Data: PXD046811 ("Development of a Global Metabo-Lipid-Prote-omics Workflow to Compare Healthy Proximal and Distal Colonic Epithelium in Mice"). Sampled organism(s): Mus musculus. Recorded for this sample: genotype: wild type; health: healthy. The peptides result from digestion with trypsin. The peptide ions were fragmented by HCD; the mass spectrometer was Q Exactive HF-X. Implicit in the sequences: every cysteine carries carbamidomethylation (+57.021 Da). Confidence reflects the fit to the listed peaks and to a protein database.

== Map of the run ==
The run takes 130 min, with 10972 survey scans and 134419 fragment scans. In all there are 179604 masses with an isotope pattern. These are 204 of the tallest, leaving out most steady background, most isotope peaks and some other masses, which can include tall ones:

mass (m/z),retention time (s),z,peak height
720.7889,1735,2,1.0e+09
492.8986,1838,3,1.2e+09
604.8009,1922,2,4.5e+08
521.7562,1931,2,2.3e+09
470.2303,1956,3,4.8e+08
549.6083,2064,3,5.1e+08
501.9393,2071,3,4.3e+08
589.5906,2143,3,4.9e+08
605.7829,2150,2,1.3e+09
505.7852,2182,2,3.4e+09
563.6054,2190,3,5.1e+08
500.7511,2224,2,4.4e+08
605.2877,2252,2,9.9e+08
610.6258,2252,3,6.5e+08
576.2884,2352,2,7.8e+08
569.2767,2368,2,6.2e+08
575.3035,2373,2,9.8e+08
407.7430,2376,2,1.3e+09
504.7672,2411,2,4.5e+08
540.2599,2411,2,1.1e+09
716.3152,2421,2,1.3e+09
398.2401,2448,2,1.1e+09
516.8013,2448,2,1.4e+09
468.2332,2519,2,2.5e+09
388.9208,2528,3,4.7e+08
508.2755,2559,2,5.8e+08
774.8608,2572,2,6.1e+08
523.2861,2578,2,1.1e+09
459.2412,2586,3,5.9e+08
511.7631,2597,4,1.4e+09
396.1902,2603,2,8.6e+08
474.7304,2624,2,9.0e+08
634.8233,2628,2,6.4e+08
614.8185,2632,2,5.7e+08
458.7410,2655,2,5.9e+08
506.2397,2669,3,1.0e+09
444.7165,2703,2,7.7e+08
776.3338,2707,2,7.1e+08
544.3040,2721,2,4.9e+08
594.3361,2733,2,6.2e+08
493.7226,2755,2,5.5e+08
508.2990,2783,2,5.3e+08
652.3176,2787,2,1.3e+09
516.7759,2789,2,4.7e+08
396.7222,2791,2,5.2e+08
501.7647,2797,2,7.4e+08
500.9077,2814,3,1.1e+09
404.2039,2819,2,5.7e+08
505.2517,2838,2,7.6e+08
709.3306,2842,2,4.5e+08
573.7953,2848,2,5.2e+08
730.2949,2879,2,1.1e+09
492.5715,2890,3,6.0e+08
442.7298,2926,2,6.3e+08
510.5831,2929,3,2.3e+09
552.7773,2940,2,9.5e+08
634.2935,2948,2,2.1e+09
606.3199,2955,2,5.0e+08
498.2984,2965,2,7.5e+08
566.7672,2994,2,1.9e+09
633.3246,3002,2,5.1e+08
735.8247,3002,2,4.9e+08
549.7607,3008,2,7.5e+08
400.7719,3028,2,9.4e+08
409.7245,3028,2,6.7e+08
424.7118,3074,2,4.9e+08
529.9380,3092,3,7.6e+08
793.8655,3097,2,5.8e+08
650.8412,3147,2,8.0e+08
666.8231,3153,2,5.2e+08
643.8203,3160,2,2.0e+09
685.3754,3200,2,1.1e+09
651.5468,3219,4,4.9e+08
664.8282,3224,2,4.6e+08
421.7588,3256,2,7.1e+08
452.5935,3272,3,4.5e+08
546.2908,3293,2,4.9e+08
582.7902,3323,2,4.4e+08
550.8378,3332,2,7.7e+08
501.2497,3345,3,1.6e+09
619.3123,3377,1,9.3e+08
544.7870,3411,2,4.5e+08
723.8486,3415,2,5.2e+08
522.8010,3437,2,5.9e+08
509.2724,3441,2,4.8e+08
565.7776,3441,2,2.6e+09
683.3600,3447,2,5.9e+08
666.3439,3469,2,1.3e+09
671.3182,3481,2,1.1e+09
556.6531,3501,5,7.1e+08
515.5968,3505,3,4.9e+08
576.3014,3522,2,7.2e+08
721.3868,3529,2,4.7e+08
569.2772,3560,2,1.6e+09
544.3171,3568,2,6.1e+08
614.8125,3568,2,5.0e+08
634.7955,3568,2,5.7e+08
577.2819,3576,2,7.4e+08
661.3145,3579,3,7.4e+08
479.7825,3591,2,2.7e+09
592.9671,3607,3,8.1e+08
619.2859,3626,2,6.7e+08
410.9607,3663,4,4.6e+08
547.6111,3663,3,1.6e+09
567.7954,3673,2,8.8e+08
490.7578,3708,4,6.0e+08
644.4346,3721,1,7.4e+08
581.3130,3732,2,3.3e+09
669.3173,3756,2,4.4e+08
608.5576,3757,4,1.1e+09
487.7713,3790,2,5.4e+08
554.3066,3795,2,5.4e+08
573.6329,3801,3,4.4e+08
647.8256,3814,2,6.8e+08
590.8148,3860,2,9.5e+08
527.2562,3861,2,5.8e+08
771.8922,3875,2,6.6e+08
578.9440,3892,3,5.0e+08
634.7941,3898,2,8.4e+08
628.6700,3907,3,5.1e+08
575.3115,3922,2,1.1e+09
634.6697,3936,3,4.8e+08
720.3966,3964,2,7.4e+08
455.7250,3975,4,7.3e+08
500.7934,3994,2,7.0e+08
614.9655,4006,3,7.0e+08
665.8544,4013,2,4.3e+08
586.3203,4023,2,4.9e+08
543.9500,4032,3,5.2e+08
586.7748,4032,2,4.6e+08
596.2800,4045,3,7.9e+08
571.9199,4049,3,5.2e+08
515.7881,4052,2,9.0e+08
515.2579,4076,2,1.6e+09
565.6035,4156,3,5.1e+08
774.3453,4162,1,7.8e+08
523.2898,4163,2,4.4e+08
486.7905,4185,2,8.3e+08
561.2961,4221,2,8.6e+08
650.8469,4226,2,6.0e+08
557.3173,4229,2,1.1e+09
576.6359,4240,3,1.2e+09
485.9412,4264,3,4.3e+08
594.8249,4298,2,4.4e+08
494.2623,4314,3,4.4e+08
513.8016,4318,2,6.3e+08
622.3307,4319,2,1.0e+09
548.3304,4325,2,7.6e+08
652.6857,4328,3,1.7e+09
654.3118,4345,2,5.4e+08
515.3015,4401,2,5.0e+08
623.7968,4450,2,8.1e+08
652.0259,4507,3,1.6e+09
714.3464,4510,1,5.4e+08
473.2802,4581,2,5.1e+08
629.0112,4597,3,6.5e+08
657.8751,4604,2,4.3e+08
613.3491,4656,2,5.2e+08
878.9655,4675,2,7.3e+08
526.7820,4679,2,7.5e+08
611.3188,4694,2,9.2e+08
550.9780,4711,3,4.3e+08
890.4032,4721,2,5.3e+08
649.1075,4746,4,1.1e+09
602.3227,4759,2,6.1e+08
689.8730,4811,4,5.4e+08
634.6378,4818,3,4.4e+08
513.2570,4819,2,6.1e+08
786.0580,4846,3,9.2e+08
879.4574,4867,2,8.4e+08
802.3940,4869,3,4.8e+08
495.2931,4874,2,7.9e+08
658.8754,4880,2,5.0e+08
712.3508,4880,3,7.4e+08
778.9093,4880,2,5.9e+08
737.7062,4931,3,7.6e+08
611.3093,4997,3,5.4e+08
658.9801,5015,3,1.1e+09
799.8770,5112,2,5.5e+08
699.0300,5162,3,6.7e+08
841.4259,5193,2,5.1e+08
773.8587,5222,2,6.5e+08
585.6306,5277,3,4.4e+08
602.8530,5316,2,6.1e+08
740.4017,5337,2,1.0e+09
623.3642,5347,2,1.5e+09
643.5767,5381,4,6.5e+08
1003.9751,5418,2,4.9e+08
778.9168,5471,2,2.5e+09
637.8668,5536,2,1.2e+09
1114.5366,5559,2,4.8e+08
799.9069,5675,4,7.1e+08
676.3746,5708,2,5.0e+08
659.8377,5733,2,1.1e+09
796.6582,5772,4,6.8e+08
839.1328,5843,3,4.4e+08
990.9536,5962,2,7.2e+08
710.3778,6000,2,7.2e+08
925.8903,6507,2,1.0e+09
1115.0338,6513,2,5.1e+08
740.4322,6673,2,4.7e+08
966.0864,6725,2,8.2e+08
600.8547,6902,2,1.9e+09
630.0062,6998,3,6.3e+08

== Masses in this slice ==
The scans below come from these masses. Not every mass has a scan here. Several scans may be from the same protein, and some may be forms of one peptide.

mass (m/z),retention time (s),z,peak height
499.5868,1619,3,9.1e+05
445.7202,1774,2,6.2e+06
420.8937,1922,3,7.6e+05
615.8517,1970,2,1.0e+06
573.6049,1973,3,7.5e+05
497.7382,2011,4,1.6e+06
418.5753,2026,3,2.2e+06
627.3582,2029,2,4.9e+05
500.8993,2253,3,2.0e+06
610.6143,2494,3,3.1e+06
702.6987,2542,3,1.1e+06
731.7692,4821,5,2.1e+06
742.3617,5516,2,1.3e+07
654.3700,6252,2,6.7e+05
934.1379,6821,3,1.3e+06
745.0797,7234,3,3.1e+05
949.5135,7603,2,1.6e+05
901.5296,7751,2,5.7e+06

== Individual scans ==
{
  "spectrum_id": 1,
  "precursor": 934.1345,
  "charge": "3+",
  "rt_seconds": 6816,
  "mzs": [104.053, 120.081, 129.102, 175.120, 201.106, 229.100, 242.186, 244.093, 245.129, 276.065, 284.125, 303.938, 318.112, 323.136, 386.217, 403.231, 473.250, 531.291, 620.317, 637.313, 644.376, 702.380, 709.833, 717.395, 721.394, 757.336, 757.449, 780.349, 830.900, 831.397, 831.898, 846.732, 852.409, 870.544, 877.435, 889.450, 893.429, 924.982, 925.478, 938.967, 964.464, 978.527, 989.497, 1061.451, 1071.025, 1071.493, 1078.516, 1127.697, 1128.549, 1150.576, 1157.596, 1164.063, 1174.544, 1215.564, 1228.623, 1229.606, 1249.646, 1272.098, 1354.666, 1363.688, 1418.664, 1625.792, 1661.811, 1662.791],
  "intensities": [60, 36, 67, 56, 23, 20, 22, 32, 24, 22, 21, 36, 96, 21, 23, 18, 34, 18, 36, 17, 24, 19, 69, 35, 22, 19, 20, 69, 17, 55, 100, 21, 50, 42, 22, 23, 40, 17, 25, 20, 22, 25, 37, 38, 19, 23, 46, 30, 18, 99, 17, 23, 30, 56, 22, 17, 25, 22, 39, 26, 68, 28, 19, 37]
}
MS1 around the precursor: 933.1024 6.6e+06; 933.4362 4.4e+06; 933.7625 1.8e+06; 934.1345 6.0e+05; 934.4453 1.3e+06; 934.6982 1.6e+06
Best match: unassigned
A peptide near this m/z would explain some peaks: LKDFNVGDYIEAVLDR/2 at m/z 933.99, with y1 = 175.120; b2 = 242.186; y3 = 403.231; y6 = 702.380; b6 = 717.395; y8 = 978.527; y10 = 1150.576; y11 = 1249.646; y12 = 1363.688

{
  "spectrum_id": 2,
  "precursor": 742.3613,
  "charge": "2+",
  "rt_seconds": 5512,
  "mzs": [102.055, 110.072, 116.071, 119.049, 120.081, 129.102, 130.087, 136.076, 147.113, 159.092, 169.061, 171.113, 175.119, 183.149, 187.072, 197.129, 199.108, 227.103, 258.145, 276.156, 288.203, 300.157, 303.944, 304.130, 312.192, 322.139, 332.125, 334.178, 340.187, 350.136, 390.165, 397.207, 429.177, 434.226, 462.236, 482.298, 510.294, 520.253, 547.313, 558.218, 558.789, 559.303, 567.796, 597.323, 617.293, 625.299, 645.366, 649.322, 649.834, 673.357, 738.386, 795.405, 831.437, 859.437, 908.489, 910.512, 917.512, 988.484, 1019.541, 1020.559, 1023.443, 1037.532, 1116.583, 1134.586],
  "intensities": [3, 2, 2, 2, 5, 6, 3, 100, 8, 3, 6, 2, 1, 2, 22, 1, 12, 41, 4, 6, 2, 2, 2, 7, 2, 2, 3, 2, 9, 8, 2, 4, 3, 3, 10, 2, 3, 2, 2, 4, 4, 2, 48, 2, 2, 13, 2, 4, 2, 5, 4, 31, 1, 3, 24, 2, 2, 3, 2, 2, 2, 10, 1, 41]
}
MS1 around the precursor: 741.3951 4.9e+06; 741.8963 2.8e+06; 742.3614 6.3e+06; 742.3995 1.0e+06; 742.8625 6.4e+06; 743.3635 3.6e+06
Best match: no reliable match

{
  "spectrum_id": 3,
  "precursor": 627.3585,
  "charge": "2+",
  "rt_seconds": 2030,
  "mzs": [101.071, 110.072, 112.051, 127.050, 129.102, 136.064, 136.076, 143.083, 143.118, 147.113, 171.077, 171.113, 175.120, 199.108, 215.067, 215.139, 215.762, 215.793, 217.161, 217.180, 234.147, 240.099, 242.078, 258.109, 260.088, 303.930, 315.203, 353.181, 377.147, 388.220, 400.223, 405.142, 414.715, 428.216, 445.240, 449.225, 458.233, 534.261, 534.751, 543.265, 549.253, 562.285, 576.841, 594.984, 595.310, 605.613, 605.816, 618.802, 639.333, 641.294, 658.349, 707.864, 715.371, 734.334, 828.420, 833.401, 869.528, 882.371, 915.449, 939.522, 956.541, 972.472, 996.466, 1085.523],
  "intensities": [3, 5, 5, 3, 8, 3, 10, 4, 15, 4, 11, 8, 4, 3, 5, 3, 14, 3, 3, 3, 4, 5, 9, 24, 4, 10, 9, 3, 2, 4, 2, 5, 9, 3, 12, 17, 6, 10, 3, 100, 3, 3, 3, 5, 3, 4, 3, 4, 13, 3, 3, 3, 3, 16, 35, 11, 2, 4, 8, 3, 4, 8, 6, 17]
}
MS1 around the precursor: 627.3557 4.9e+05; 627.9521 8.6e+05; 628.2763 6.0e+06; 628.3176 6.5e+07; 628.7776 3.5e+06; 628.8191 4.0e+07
Best match: TPVSEKTPVPAK, probability 90%
Source protein: Ladinin-1 (Lad1, P57016)
Fragment annotation: y1-H2O = 129.102; y1 = 147.113; a2 = 171.113; b2 = 199.108; y3 = 315.203; y11++ = 576.841; b9 = 939.522; y9 = 956.541

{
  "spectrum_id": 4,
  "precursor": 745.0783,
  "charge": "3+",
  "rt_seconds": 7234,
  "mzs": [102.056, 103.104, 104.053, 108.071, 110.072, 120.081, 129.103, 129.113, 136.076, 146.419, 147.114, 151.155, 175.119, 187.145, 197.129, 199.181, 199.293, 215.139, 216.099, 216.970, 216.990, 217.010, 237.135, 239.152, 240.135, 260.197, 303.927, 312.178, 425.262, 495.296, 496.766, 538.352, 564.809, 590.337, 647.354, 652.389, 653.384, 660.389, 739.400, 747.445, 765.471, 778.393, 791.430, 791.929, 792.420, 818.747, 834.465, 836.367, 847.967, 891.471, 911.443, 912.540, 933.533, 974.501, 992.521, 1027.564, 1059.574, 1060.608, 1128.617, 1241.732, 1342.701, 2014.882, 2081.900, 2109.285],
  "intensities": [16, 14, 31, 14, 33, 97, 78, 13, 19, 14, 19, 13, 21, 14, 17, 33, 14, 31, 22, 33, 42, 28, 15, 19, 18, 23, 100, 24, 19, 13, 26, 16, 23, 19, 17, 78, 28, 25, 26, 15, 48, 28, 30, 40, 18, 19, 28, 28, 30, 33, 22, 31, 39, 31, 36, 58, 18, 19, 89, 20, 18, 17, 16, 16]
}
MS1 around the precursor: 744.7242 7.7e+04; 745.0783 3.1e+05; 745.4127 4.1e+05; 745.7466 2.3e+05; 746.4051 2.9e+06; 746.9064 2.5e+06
Best match: KQSFVGMLTITDFINILHR, probability 99%
Source protein: 5'-AMP-activated protein kinase subunit gamma-1 (Prkag1, O54950) (or a close relative)
Fragment annotation: imm(M) = 104.053; imm(H) = 110.072; b2-H2O++ = 120.081; imm(R) = 129.113; y1 = 175.119; int. LT-CO = 187.145; int. LT-H2O = 197.129; int. LT = 215.139; int. QS = 216.099; b2-H2O = 239.152; b2-NH3 = 240.135; y2 = 312.178; y3 = 425.262; b9++ = 496.766; y4 = 538.352; y9++ = 564.809; b5 = 590.337; b6 = 647.354; y5 = 652.389; prec-NH3+++ = 739.400; y6 = 765.471; b7 = 778.393; b14++ = 791.430; b14++ iso1 = 791.929; b8 = 891.471; y7 = 912.540; b9-H2O = 974.501; b9 = 992.521; y8 = 1027.564; y9 = 1128.617

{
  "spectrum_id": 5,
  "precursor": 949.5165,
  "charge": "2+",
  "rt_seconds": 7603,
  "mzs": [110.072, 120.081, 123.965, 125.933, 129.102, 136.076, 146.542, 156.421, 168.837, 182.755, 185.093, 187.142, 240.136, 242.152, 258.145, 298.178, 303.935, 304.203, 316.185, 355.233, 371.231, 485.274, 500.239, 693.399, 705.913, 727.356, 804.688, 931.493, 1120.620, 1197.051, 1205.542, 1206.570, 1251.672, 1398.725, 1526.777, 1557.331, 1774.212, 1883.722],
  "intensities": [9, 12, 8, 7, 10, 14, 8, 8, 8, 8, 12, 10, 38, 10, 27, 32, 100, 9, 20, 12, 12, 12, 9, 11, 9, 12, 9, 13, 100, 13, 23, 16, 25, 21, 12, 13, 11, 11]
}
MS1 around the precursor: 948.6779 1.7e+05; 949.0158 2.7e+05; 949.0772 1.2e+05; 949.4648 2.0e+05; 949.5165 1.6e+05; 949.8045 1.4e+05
Best match: GSILQFMPFTTVSELVK as its M+1 isotope, probability 90%
Source protein: Mediator of RNA polymerase II transcription subunit 24 (Med24, Q99K74)
Fragment annotation: imm(F) = 120.081; y1-H2O = 129.102; b3-H2O = 240.136; b3 = 258.145; int. ILQ = 355.233; b4 = 371.231; y10 = 1120.620; b11-NH3 = 1206.570; y11 = 1251.672; y12 = 1398.725; y13 = 1526.777

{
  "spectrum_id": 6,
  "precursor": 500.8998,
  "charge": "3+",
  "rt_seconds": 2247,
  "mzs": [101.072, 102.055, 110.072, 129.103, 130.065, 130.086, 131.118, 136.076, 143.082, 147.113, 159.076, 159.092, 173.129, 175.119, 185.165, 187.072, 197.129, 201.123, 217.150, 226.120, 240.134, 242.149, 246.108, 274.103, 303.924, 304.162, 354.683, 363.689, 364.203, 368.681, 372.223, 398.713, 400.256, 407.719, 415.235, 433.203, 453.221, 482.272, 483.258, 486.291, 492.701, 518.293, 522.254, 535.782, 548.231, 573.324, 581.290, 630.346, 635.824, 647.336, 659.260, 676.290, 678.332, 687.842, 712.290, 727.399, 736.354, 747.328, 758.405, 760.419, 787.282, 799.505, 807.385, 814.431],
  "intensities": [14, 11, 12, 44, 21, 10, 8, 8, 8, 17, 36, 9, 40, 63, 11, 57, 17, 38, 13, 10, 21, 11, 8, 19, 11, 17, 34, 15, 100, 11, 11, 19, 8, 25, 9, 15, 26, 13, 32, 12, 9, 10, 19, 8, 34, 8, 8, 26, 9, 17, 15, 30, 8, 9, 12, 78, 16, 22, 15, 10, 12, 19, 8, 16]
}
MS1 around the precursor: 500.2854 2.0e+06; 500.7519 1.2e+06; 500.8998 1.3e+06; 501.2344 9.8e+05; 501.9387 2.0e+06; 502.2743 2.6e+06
Best match: EQRGPWAQDEER, probability 99%
Source protein: Ladinin-1 (Lad1, P57016)
Fragment annotation: imm(Q) = 101.072; a1 = 102.055; imm(W) = 159.092; y1 = 175.119; y2 = 304.162; b6-H2O++ = 368.681; y3 = 433.203; b4-H2O = 453.221; y4 = 548.231; y5-NH3 = 659.260; y5 = 676.290; b6-H2O = 736.354; y6 = 747.328; b7-H2O = 807.385
Probably co-isolated: DASPGSPLEK/2 at m/z 500.75, with y1 = 147.113; b2 = 187.072; b3 = 274.103; y4 = 486.291; y5 = 573.324; y6 = 630.346; y7 = 727.399; y8 = 814.431

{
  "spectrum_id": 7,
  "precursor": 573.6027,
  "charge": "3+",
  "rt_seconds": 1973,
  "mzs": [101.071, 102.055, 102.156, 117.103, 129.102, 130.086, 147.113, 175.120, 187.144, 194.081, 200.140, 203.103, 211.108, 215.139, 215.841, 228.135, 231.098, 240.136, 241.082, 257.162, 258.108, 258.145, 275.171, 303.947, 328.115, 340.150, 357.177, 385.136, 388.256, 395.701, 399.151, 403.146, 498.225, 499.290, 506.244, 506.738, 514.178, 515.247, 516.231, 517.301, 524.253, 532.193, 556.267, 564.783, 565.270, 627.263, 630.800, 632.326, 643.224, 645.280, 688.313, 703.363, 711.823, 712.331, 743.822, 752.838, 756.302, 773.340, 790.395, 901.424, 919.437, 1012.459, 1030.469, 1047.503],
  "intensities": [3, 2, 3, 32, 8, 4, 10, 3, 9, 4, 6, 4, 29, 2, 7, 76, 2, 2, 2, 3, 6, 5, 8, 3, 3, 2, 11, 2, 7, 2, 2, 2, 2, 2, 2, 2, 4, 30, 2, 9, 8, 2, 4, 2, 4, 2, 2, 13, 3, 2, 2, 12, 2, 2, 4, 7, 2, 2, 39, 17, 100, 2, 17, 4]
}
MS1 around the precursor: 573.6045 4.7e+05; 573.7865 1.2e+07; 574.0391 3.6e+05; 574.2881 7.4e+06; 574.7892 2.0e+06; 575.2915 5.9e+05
Best match: TLEDEEEQERERR, probability 90%
Source protein: Ladinin-1 (Lad1, P57016)
Fragment annotation: imm(Q) = 101.071; imm(E) = 102.055; y1 = 175.120; a2 = 187.144; b2 = 215.139; y9++ = 630.800; y10++ = 688.313; y11-H2O++ = 743.822; y11++ = 752.838
Probably co-isolated: VQESADELQK/2 at m/z 573.79, with y1 = 147.113; b2 = 228.135; y2 = 275.171; b3 = 357.177; y3 = 388.256; b5 = 515.247; y4 = 517.301; y5 = 632.326; y6 = 703.363; y7 = 790.395; y8 = 919.437

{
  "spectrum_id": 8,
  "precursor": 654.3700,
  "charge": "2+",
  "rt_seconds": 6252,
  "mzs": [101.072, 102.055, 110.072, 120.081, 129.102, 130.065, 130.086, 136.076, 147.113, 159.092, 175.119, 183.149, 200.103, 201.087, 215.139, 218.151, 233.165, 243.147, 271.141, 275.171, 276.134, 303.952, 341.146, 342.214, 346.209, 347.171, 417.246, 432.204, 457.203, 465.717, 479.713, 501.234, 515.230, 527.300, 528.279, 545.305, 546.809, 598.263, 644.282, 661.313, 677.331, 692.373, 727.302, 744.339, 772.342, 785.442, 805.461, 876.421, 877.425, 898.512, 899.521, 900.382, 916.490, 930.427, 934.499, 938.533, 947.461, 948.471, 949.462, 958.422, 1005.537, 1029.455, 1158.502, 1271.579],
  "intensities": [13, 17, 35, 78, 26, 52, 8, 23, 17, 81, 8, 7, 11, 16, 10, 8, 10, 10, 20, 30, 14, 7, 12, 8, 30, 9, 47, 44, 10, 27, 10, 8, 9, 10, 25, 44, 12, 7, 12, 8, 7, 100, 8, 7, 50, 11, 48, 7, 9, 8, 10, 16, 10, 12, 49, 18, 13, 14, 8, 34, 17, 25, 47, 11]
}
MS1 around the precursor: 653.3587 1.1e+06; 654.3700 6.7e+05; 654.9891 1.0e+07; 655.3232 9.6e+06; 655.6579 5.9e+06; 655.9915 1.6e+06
Best match: AELIHQIEINK, probability 70% or SSRRLYAQAQK, probability 5%
Different peptides fit this precursor.
Source protein: Centrosomal protein of 290 kDa (Cep290, Q6A078), if the peptide is right
Fragment annotation for the leading candidate: imm(Q) = 101.072; imm(E) = 102.055; imm(H) = 110.072; y1-H2O = 129.102; y1-NH3 = 130.086; y1 = 147.113; b2 = 201.087; y2-H2O = 243.147; b6 = 692.373; b7 = 805.461; b8-H2O = 916.490; b8 = 934.499
Probably co-isolated: FFHPDQWAELFQAAGAK/3 at m/z 654.99, with y2 = 218.151; y3 = 275.171; y4 = 346.209; y5 = 417.246; b3 = 432.204; y6 = 545.305; b5 = 644.282; b6 = 772.342; b7 = 958.422; y10 = 1005.537; b8 = 1029.455; b9 = 1158.502; b10 = 1271.579

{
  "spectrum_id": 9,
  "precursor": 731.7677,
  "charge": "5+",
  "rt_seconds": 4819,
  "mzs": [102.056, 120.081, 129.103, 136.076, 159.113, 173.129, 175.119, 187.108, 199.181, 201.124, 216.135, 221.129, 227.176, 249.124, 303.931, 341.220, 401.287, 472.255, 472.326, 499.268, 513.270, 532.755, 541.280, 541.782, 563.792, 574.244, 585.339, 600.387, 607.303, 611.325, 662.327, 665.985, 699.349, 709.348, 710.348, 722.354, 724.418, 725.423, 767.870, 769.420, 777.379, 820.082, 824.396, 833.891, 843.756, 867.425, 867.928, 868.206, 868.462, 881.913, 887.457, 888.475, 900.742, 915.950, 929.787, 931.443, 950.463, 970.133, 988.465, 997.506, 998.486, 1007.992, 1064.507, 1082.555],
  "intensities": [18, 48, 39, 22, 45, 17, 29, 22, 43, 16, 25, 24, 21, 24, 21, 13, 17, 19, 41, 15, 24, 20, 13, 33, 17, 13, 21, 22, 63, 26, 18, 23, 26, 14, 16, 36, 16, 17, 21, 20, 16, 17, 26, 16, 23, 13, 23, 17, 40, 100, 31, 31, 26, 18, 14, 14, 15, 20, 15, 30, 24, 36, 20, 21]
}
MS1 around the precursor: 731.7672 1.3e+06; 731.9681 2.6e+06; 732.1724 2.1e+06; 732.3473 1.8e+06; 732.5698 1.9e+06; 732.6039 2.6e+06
Best match: SVERLPSVEEAEVSKPSPPASKDEDEDFQAILR, probability 99%
Source protein: Ladinin-1 (Lad1, P57016)
Fragment annotation: imm(E) = 102.056; imm(F) = 120.081; a2 = 159.113; y1 = 175.119; b2 = 187.108; y3 = 401.287; b4 = 472.255; y4 = 472.326; b9++ = 499.268; b10++ = 563.792; b5 = 585.339; y5 = 600.387; b7 = 769.420; y22+++ = 820.082; y23+++ = 843.756; y15++ = 867.425; y15++ iso1 = 867.928; y16++ = 915.950; y25+++ = 929.787; y17-H2O++ = 950.463; b27+++ = 970.133; y18++ = 1007.992

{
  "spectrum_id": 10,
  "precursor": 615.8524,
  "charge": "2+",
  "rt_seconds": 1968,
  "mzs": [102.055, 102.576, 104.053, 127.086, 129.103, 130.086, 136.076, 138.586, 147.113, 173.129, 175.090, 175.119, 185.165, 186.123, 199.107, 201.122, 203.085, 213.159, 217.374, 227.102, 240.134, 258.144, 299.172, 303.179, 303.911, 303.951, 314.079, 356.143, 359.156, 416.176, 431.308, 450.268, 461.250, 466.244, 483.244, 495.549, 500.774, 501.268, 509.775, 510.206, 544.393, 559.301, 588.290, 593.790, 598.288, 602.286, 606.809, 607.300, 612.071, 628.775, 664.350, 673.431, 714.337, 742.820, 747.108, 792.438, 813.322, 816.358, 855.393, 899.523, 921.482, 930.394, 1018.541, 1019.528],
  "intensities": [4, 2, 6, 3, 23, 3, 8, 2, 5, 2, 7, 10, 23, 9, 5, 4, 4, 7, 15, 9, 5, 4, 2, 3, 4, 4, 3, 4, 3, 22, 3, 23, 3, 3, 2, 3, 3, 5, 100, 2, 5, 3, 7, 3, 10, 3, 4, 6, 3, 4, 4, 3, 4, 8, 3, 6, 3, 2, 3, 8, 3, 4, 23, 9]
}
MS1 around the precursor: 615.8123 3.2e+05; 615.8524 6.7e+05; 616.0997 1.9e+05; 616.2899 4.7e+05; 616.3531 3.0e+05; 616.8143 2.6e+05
Best match: LVPEKTSVTEK, probability 99%
Source protein: Ladinin-1 (Lad1, P57016)
Fragment annotation: imm(E) = 102.055; y1-H2O = 129.103; y1-NH3 = 130.086; y1 = 147.113; a2 = 185.165; b2 = 213.159; y2-H2O = 258.144; y8++ = 461.250; y9-H2O++ = 500.774; y9-NH3++ = 501.268; y9++ = 509.775; y10++ = 559.301; y6 = 664.350; y7 = 792.438; y8 = 921.482; y9 = 1018.541

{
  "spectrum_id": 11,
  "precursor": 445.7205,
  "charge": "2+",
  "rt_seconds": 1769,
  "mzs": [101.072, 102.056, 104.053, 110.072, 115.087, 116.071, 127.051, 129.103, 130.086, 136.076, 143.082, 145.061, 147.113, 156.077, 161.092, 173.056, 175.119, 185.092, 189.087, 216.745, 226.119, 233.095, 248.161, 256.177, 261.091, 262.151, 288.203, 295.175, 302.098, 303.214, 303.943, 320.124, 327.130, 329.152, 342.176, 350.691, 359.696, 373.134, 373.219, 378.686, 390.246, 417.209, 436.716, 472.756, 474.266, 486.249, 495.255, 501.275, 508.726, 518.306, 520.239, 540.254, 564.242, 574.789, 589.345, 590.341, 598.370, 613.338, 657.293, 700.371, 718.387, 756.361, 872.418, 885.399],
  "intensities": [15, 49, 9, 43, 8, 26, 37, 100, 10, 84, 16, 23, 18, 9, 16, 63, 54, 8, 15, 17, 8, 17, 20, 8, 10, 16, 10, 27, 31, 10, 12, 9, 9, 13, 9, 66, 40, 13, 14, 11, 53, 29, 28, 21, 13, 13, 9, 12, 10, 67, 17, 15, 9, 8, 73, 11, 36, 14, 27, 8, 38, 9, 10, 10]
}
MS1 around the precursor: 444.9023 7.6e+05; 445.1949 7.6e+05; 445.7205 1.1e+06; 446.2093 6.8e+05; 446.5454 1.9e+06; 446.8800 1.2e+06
Best match: EDGARSQK, probability 70%
Source protein: Uncharacterized protein (Ccbe1, Q9D3Z4), if the peptide is right
Fragment annotation: imm(Q) = 101.072; a1 = 102.056; y1-H2O = 129.103; y1-NH3 = 130.086; y1 = 147.113; y5++ = 295.175; b3 = 302.098; b4 = 373.134; prec-H2O++ = 436.716; y4-NH3 = 501.275; y4 = 518.306; y5 = 589.345

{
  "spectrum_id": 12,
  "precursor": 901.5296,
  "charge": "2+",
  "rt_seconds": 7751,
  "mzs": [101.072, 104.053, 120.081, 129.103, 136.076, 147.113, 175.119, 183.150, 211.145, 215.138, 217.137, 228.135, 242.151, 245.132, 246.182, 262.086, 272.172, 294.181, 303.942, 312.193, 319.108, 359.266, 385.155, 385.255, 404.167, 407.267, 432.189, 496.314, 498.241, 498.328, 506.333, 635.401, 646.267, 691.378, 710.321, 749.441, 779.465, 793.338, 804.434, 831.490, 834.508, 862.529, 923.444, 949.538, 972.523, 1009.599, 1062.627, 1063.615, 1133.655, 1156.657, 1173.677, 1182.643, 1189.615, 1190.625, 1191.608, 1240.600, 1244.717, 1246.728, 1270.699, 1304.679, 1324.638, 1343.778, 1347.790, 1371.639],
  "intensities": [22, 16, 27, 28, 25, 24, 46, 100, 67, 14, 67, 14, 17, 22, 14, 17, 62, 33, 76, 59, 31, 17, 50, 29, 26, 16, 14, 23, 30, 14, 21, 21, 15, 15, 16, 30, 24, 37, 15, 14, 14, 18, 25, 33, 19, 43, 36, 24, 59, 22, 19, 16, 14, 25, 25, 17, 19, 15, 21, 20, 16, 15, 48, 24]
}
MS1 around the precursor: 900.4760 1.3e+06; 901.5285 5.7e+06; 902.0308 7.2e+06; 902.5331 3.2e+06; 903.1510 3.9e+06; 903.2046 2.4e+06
Best match: MIPITLALDNTLFLVK, probability 99%
Source protein: Aminopeptidase N (Anpep, P97449)
Fragment annotation: imm(M) = 104.053; imm(F) = 120.081; y1-H2O = 129.103; y1 = 147.113; a2 = 217.137; b2 = 245.132; y2 = 246.182; int. PIT-H2O = 294.181; int. PIT = 312.193; y3 = 359.266; int. PITLA = 496.314; y4 = 506.333; y14++ = 779.465; y7 = 834.508; y8 = 949.538; y9 = 1062.627; y10 = 1133.655; y12 = 1347.790

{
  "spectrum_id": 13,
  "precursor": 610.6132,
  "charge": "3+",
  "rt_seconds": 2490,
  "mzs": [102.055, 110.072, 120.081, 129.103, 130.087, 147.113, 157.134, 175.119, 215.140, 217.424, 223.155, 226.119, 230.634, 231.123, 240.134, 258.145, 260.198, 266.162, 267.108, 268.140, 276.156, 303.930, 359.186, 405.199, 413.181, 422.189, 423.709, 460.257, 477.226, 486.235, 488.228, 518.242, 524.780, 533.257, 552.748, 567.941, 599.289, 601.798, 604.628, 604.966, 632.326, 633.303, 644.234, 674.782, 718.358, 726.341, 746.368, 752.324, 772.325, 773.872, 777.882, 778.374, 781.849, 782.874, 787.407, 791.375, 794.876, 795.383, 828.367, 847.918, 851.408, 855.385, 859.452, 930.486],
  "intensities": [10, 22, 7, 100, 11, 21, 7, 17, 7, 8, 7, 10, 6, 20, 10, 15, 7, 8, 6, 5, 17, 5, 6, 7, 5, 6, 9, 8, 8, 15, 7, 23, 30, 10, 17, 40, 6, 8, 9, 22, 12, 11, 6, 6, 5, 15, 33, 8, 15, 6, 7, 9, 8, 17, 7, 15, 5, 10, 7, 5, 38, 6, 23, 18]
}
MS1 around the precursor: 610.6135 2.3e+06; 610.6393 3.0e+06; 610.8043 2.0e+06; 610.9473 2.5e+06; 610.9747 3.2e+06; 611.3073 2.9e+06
Best match: (pyro)-QRTLEDEEEQERER, probability 90%
Source protein: Ladinin-1 (Lad1, P57016)
Fragment annotation: imm(E) = 102.055; y1 = 175.119; y3++ = 230.634; b2 = 268.140; y5++ = 359.186; y6++ = 423.709; y3 = 460.257; y7++ = 488.228; y8++ = 552.748; y10++ = 674.782; b6 = 726.341; y12++ = 781.849; b13++ = 828.367; b7 = 855.385
Probably co-isolated: KHEDFDKAINVQEEK/3 at m/z 610.64, with y1 = 147.113; b2 = 266.162; y2 = 276.156; y3 = 405.199; y4 = 533.257; y5 = 632.326; y6 = 746.368; b6 = 772.325; y7 = 859.452; y8 = 930.486

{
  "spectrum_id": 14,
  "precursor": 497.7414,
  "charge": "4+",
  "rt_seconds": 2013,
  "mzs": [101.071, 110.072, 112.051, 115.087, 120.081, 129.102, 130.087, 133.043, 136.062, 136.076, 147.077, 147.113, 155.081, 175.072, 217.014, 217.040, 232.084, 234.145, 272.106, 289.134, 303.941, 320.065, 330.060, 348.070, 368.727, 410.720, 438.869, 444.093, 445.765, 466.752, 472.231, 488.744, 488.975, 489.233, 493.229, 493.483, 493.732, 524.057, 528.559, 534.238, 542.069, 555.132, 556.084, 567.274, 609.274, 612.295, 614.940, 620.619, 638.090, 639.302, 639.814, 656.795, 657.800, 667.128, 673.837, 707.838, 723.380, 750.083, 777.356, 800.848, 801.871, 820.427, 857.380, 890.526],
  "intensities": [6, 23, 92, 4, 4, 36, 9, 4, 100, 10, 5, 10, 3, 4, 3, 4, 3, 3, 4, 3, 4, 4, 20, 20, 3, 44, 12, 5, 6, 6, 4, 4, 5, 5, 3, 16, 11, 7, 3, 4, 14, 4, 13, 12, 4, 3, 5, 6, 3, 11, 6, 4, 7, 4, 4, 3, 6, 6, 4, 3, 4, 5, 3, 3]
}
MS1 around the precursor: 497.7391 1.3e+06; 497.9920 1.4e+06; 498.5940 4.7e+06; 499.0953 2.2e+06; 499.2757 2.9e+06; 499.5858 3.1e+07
Best match: KCPSTHSEELRDCIQK, probability 99%
Source protein: Glutamate--cysteine ligase regulatory subunit (Gclm, O09172)
Fragment annotation: imm(Q) = 101.071; imm(H) = 110.072; y1-H2O = 129.102; y1-NH3 = 130.087; imm(C(cam)) = 133.043; b2-H2O++ = 136.062; y1 = 147.113; b2-NH3 = 272.106; b2 = 289.134; y7++ = 466.752; y11+++ = 472.231; prec-H2O++++ = 493.229; prec-NH3++++ = 493.483; prec-NH3++++ iso1 = 493.732; b13+++ = 534.238; y14+++ = 567.274; y15+++ = 620.619; y10++ = 639.302; y11++ = 707.838; b13++ = 800.848; y13++ = 801.871; b14++ = 857.380

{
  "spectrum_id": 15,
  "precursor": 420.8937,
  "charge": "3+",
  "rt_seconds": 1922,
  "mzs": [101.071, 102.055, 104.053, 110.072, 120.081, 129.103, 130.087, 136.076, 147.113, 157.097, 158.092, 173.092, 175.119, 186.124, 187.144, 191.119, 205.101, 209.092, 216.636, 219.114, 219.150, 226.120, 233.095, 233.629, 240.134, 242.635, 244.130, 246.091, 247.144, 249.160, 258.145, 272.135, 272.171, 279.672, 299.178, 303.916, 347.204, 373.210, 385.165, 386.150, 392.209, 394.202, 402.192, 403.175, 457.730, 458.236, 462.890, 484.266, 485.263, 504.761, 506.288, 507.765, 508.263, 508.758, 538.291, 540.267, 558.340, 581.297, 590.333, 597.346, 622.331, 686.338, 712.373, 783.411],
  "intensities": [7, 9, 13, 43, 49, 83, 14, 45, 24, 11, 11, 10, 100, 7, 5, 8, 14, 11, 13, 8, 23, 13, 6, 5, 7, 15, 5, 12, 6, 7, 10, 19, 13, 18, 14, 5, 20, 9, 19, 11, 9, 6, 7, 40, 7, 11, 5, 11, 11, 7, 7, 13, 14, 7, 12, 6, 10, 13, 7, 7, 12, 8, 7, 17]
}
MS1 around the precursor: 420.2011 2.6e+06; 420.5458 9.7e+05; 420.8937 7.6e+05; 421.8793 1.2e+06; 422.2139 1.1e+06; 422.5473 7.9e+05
Best match: unknown

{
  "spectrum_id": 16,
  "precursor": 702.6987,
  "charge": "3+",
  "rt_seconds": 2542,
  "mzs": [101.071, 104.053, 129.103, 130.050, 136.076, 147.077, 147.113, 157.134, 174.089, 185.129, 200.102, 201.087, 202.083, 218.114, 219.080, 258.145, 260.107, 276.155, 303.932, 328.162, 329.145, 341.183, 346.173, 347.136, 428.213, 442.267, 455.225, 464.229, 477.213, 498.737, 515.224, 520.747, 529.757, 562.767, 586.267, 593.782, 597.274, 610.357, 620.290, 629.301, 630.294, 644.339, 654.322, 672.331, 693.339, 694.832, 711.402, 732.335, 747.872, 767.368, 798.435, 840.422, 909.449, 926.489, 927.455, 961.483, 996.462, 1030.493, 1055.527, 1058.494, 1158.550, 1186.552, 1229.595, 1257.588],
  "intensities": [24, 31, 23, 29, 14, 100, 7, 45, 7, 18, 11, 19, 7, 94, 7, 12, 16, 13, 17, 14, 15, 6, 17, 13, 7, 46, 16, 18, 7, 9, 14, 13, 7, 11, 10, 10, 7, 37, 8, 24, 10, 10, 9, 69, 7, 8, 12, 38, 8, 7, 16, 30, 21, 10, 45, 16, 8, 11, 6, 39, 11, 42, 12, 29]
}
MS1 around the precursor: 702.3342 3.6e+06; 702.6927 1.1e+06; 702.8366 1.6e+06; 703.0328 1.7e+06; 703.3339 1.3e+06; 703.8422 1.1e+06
Best match: ALPDKSPPSSAEQSTPAPPTK, probability 90%
Source protein: Ladinin-1 (Lad1, P57016)
Fragment annotation: imm(Q) = 101.071; y1-H2O = 129.103; y1 = 147.113; a2 = 157.134; b2 = 185.129; y4 = 442.267; y6 = 610.357; y7 = 711.402; y15++ = 747.872; y8 = 798.435; y9 = 926.489; y19++ = 961.483; y10 = 1055.527
Probably co-isolated: ELRDSAPASMQAQ/2 at m/z 702.33, with y1 = 147.077; y2 = 218.114; y3 = 346.173; y4 = 477.213; b6 = 672.331; y7 = 732.335; b8 = 840.422; b9 = 927.455; b10 = 1058.494; b11 = 1186.552; b12 = 1257.588

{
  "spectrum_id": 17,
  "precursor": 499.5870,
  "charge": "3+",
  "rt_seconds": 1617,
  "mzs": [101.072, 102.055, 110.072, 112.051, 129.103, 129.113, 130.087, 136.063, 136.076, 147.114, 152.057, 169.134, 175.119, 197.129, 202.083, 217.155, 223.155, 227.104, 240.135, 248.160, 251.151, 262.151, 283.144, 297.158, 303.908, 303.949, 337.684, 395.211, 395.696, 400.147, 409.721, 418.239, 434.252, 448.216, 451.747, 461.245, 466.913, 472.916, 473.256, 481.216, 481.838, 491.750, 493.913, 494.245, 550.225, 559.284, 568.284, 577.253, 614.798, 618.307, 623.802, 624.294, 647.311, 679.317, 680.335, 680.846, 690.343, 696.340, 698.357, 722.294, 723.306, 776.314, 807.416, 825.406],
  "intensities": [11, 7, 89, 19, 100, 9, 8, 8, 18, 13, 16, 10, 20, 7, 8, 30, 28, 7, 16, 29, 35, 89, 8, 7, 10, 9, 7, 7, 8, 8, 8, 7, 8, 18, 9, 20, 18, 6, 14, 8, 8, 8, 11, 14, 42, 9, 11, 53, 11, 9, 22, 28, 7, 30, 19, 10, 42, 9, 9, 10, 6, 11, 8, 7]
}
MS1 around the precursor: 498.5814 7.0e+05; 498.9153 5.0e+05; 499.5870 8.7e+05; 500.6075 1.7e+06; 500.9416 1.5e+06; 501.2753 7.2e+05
Best match: HLEGGGQKIEADSR, probability 99%
Source protein: Golgi-specific brefeldin A-resistance guanine nucleotide exchange factor 1 (Gbf1, Q6DFZ1)
Fragment annotation: imm(Q) = 101.072; imm(E) = 102.055; imm(H) = 110.072; imm(R) = 129.113; y1 = 175.119; a2 = 223.155; b2 = 251.151; y2 = 262.151; b8-NH3++ = 395.696; y7++ = 409.721; y4 = 448.216; b9-H2O++ = 451.747; prec-NH3+++ = 493.913; prec-NH3+++ iso1 = 494.245; y11++ = 559.284; y5 = 577.253; y12-H2O++ = 614.798; b12++ = 618.307; y12++ = 623.802; b7 = 679.317; y6 = 690.343; b8 = 807.416

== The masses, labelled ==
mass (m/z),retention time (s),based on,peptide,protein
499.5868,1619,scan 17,HLEGGGQKIEADSR,Gbf1
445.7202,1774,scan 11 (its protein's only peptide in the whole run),EDGARSQK (uncertain),"Ccbe1, if the peptide is right (rests on one peptide)"
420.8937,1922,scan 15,unknown,-
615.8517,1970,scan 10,LVPEKTSVTEK,Lad1
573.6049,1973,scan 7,TLEDEEEQERERR,Lad1
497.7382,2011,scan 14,KCPSTHSEELRDCIQK,Gclm
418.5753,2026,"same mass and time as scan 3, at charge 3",TPVSEKTPVPAK,Lad1
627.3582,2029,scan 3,TPVSEKTPVPAK,Lad1
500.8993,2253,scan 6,EQRGPWAQDEER,Lad1
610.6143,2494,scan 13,(pyro)-QRTLEDEEEQERER,Lad1
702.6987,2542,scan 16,ALPDKSPPSSAEQSTPAPPTK,Lad1
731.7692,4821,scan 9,SVERLPSVEEAEVSKPSPPASKDEDEDFQAILR,Lad1
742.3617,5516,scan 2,unknown,-
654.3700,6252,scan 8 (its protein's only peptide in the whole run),AELIHQIEINK (uncertain),"Cep290, if the peptide is right (rests on one peptide)"
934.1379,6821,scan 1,unknown,-
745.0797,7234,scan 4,KQSFVGMLTITDFINILHR,Prkag1 (or a close relative)
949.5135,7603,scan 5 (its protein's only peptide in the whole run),GSILQFMPFTTVSELVK as its M+1 isotope,Med24 (rests on one peptide)
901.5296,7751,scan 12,MIPITLALDNTLFLVK,Anpep

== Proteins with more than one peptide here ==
- Scans 3, 6, 7, 9, 10, 13 and 16: 7 peptides of Ladinin-1 (Lad1, P57016). These scans cover residues 17-31, 56-88, 147-158, 187-198, 229-239 and 323-343 of its 528 residues.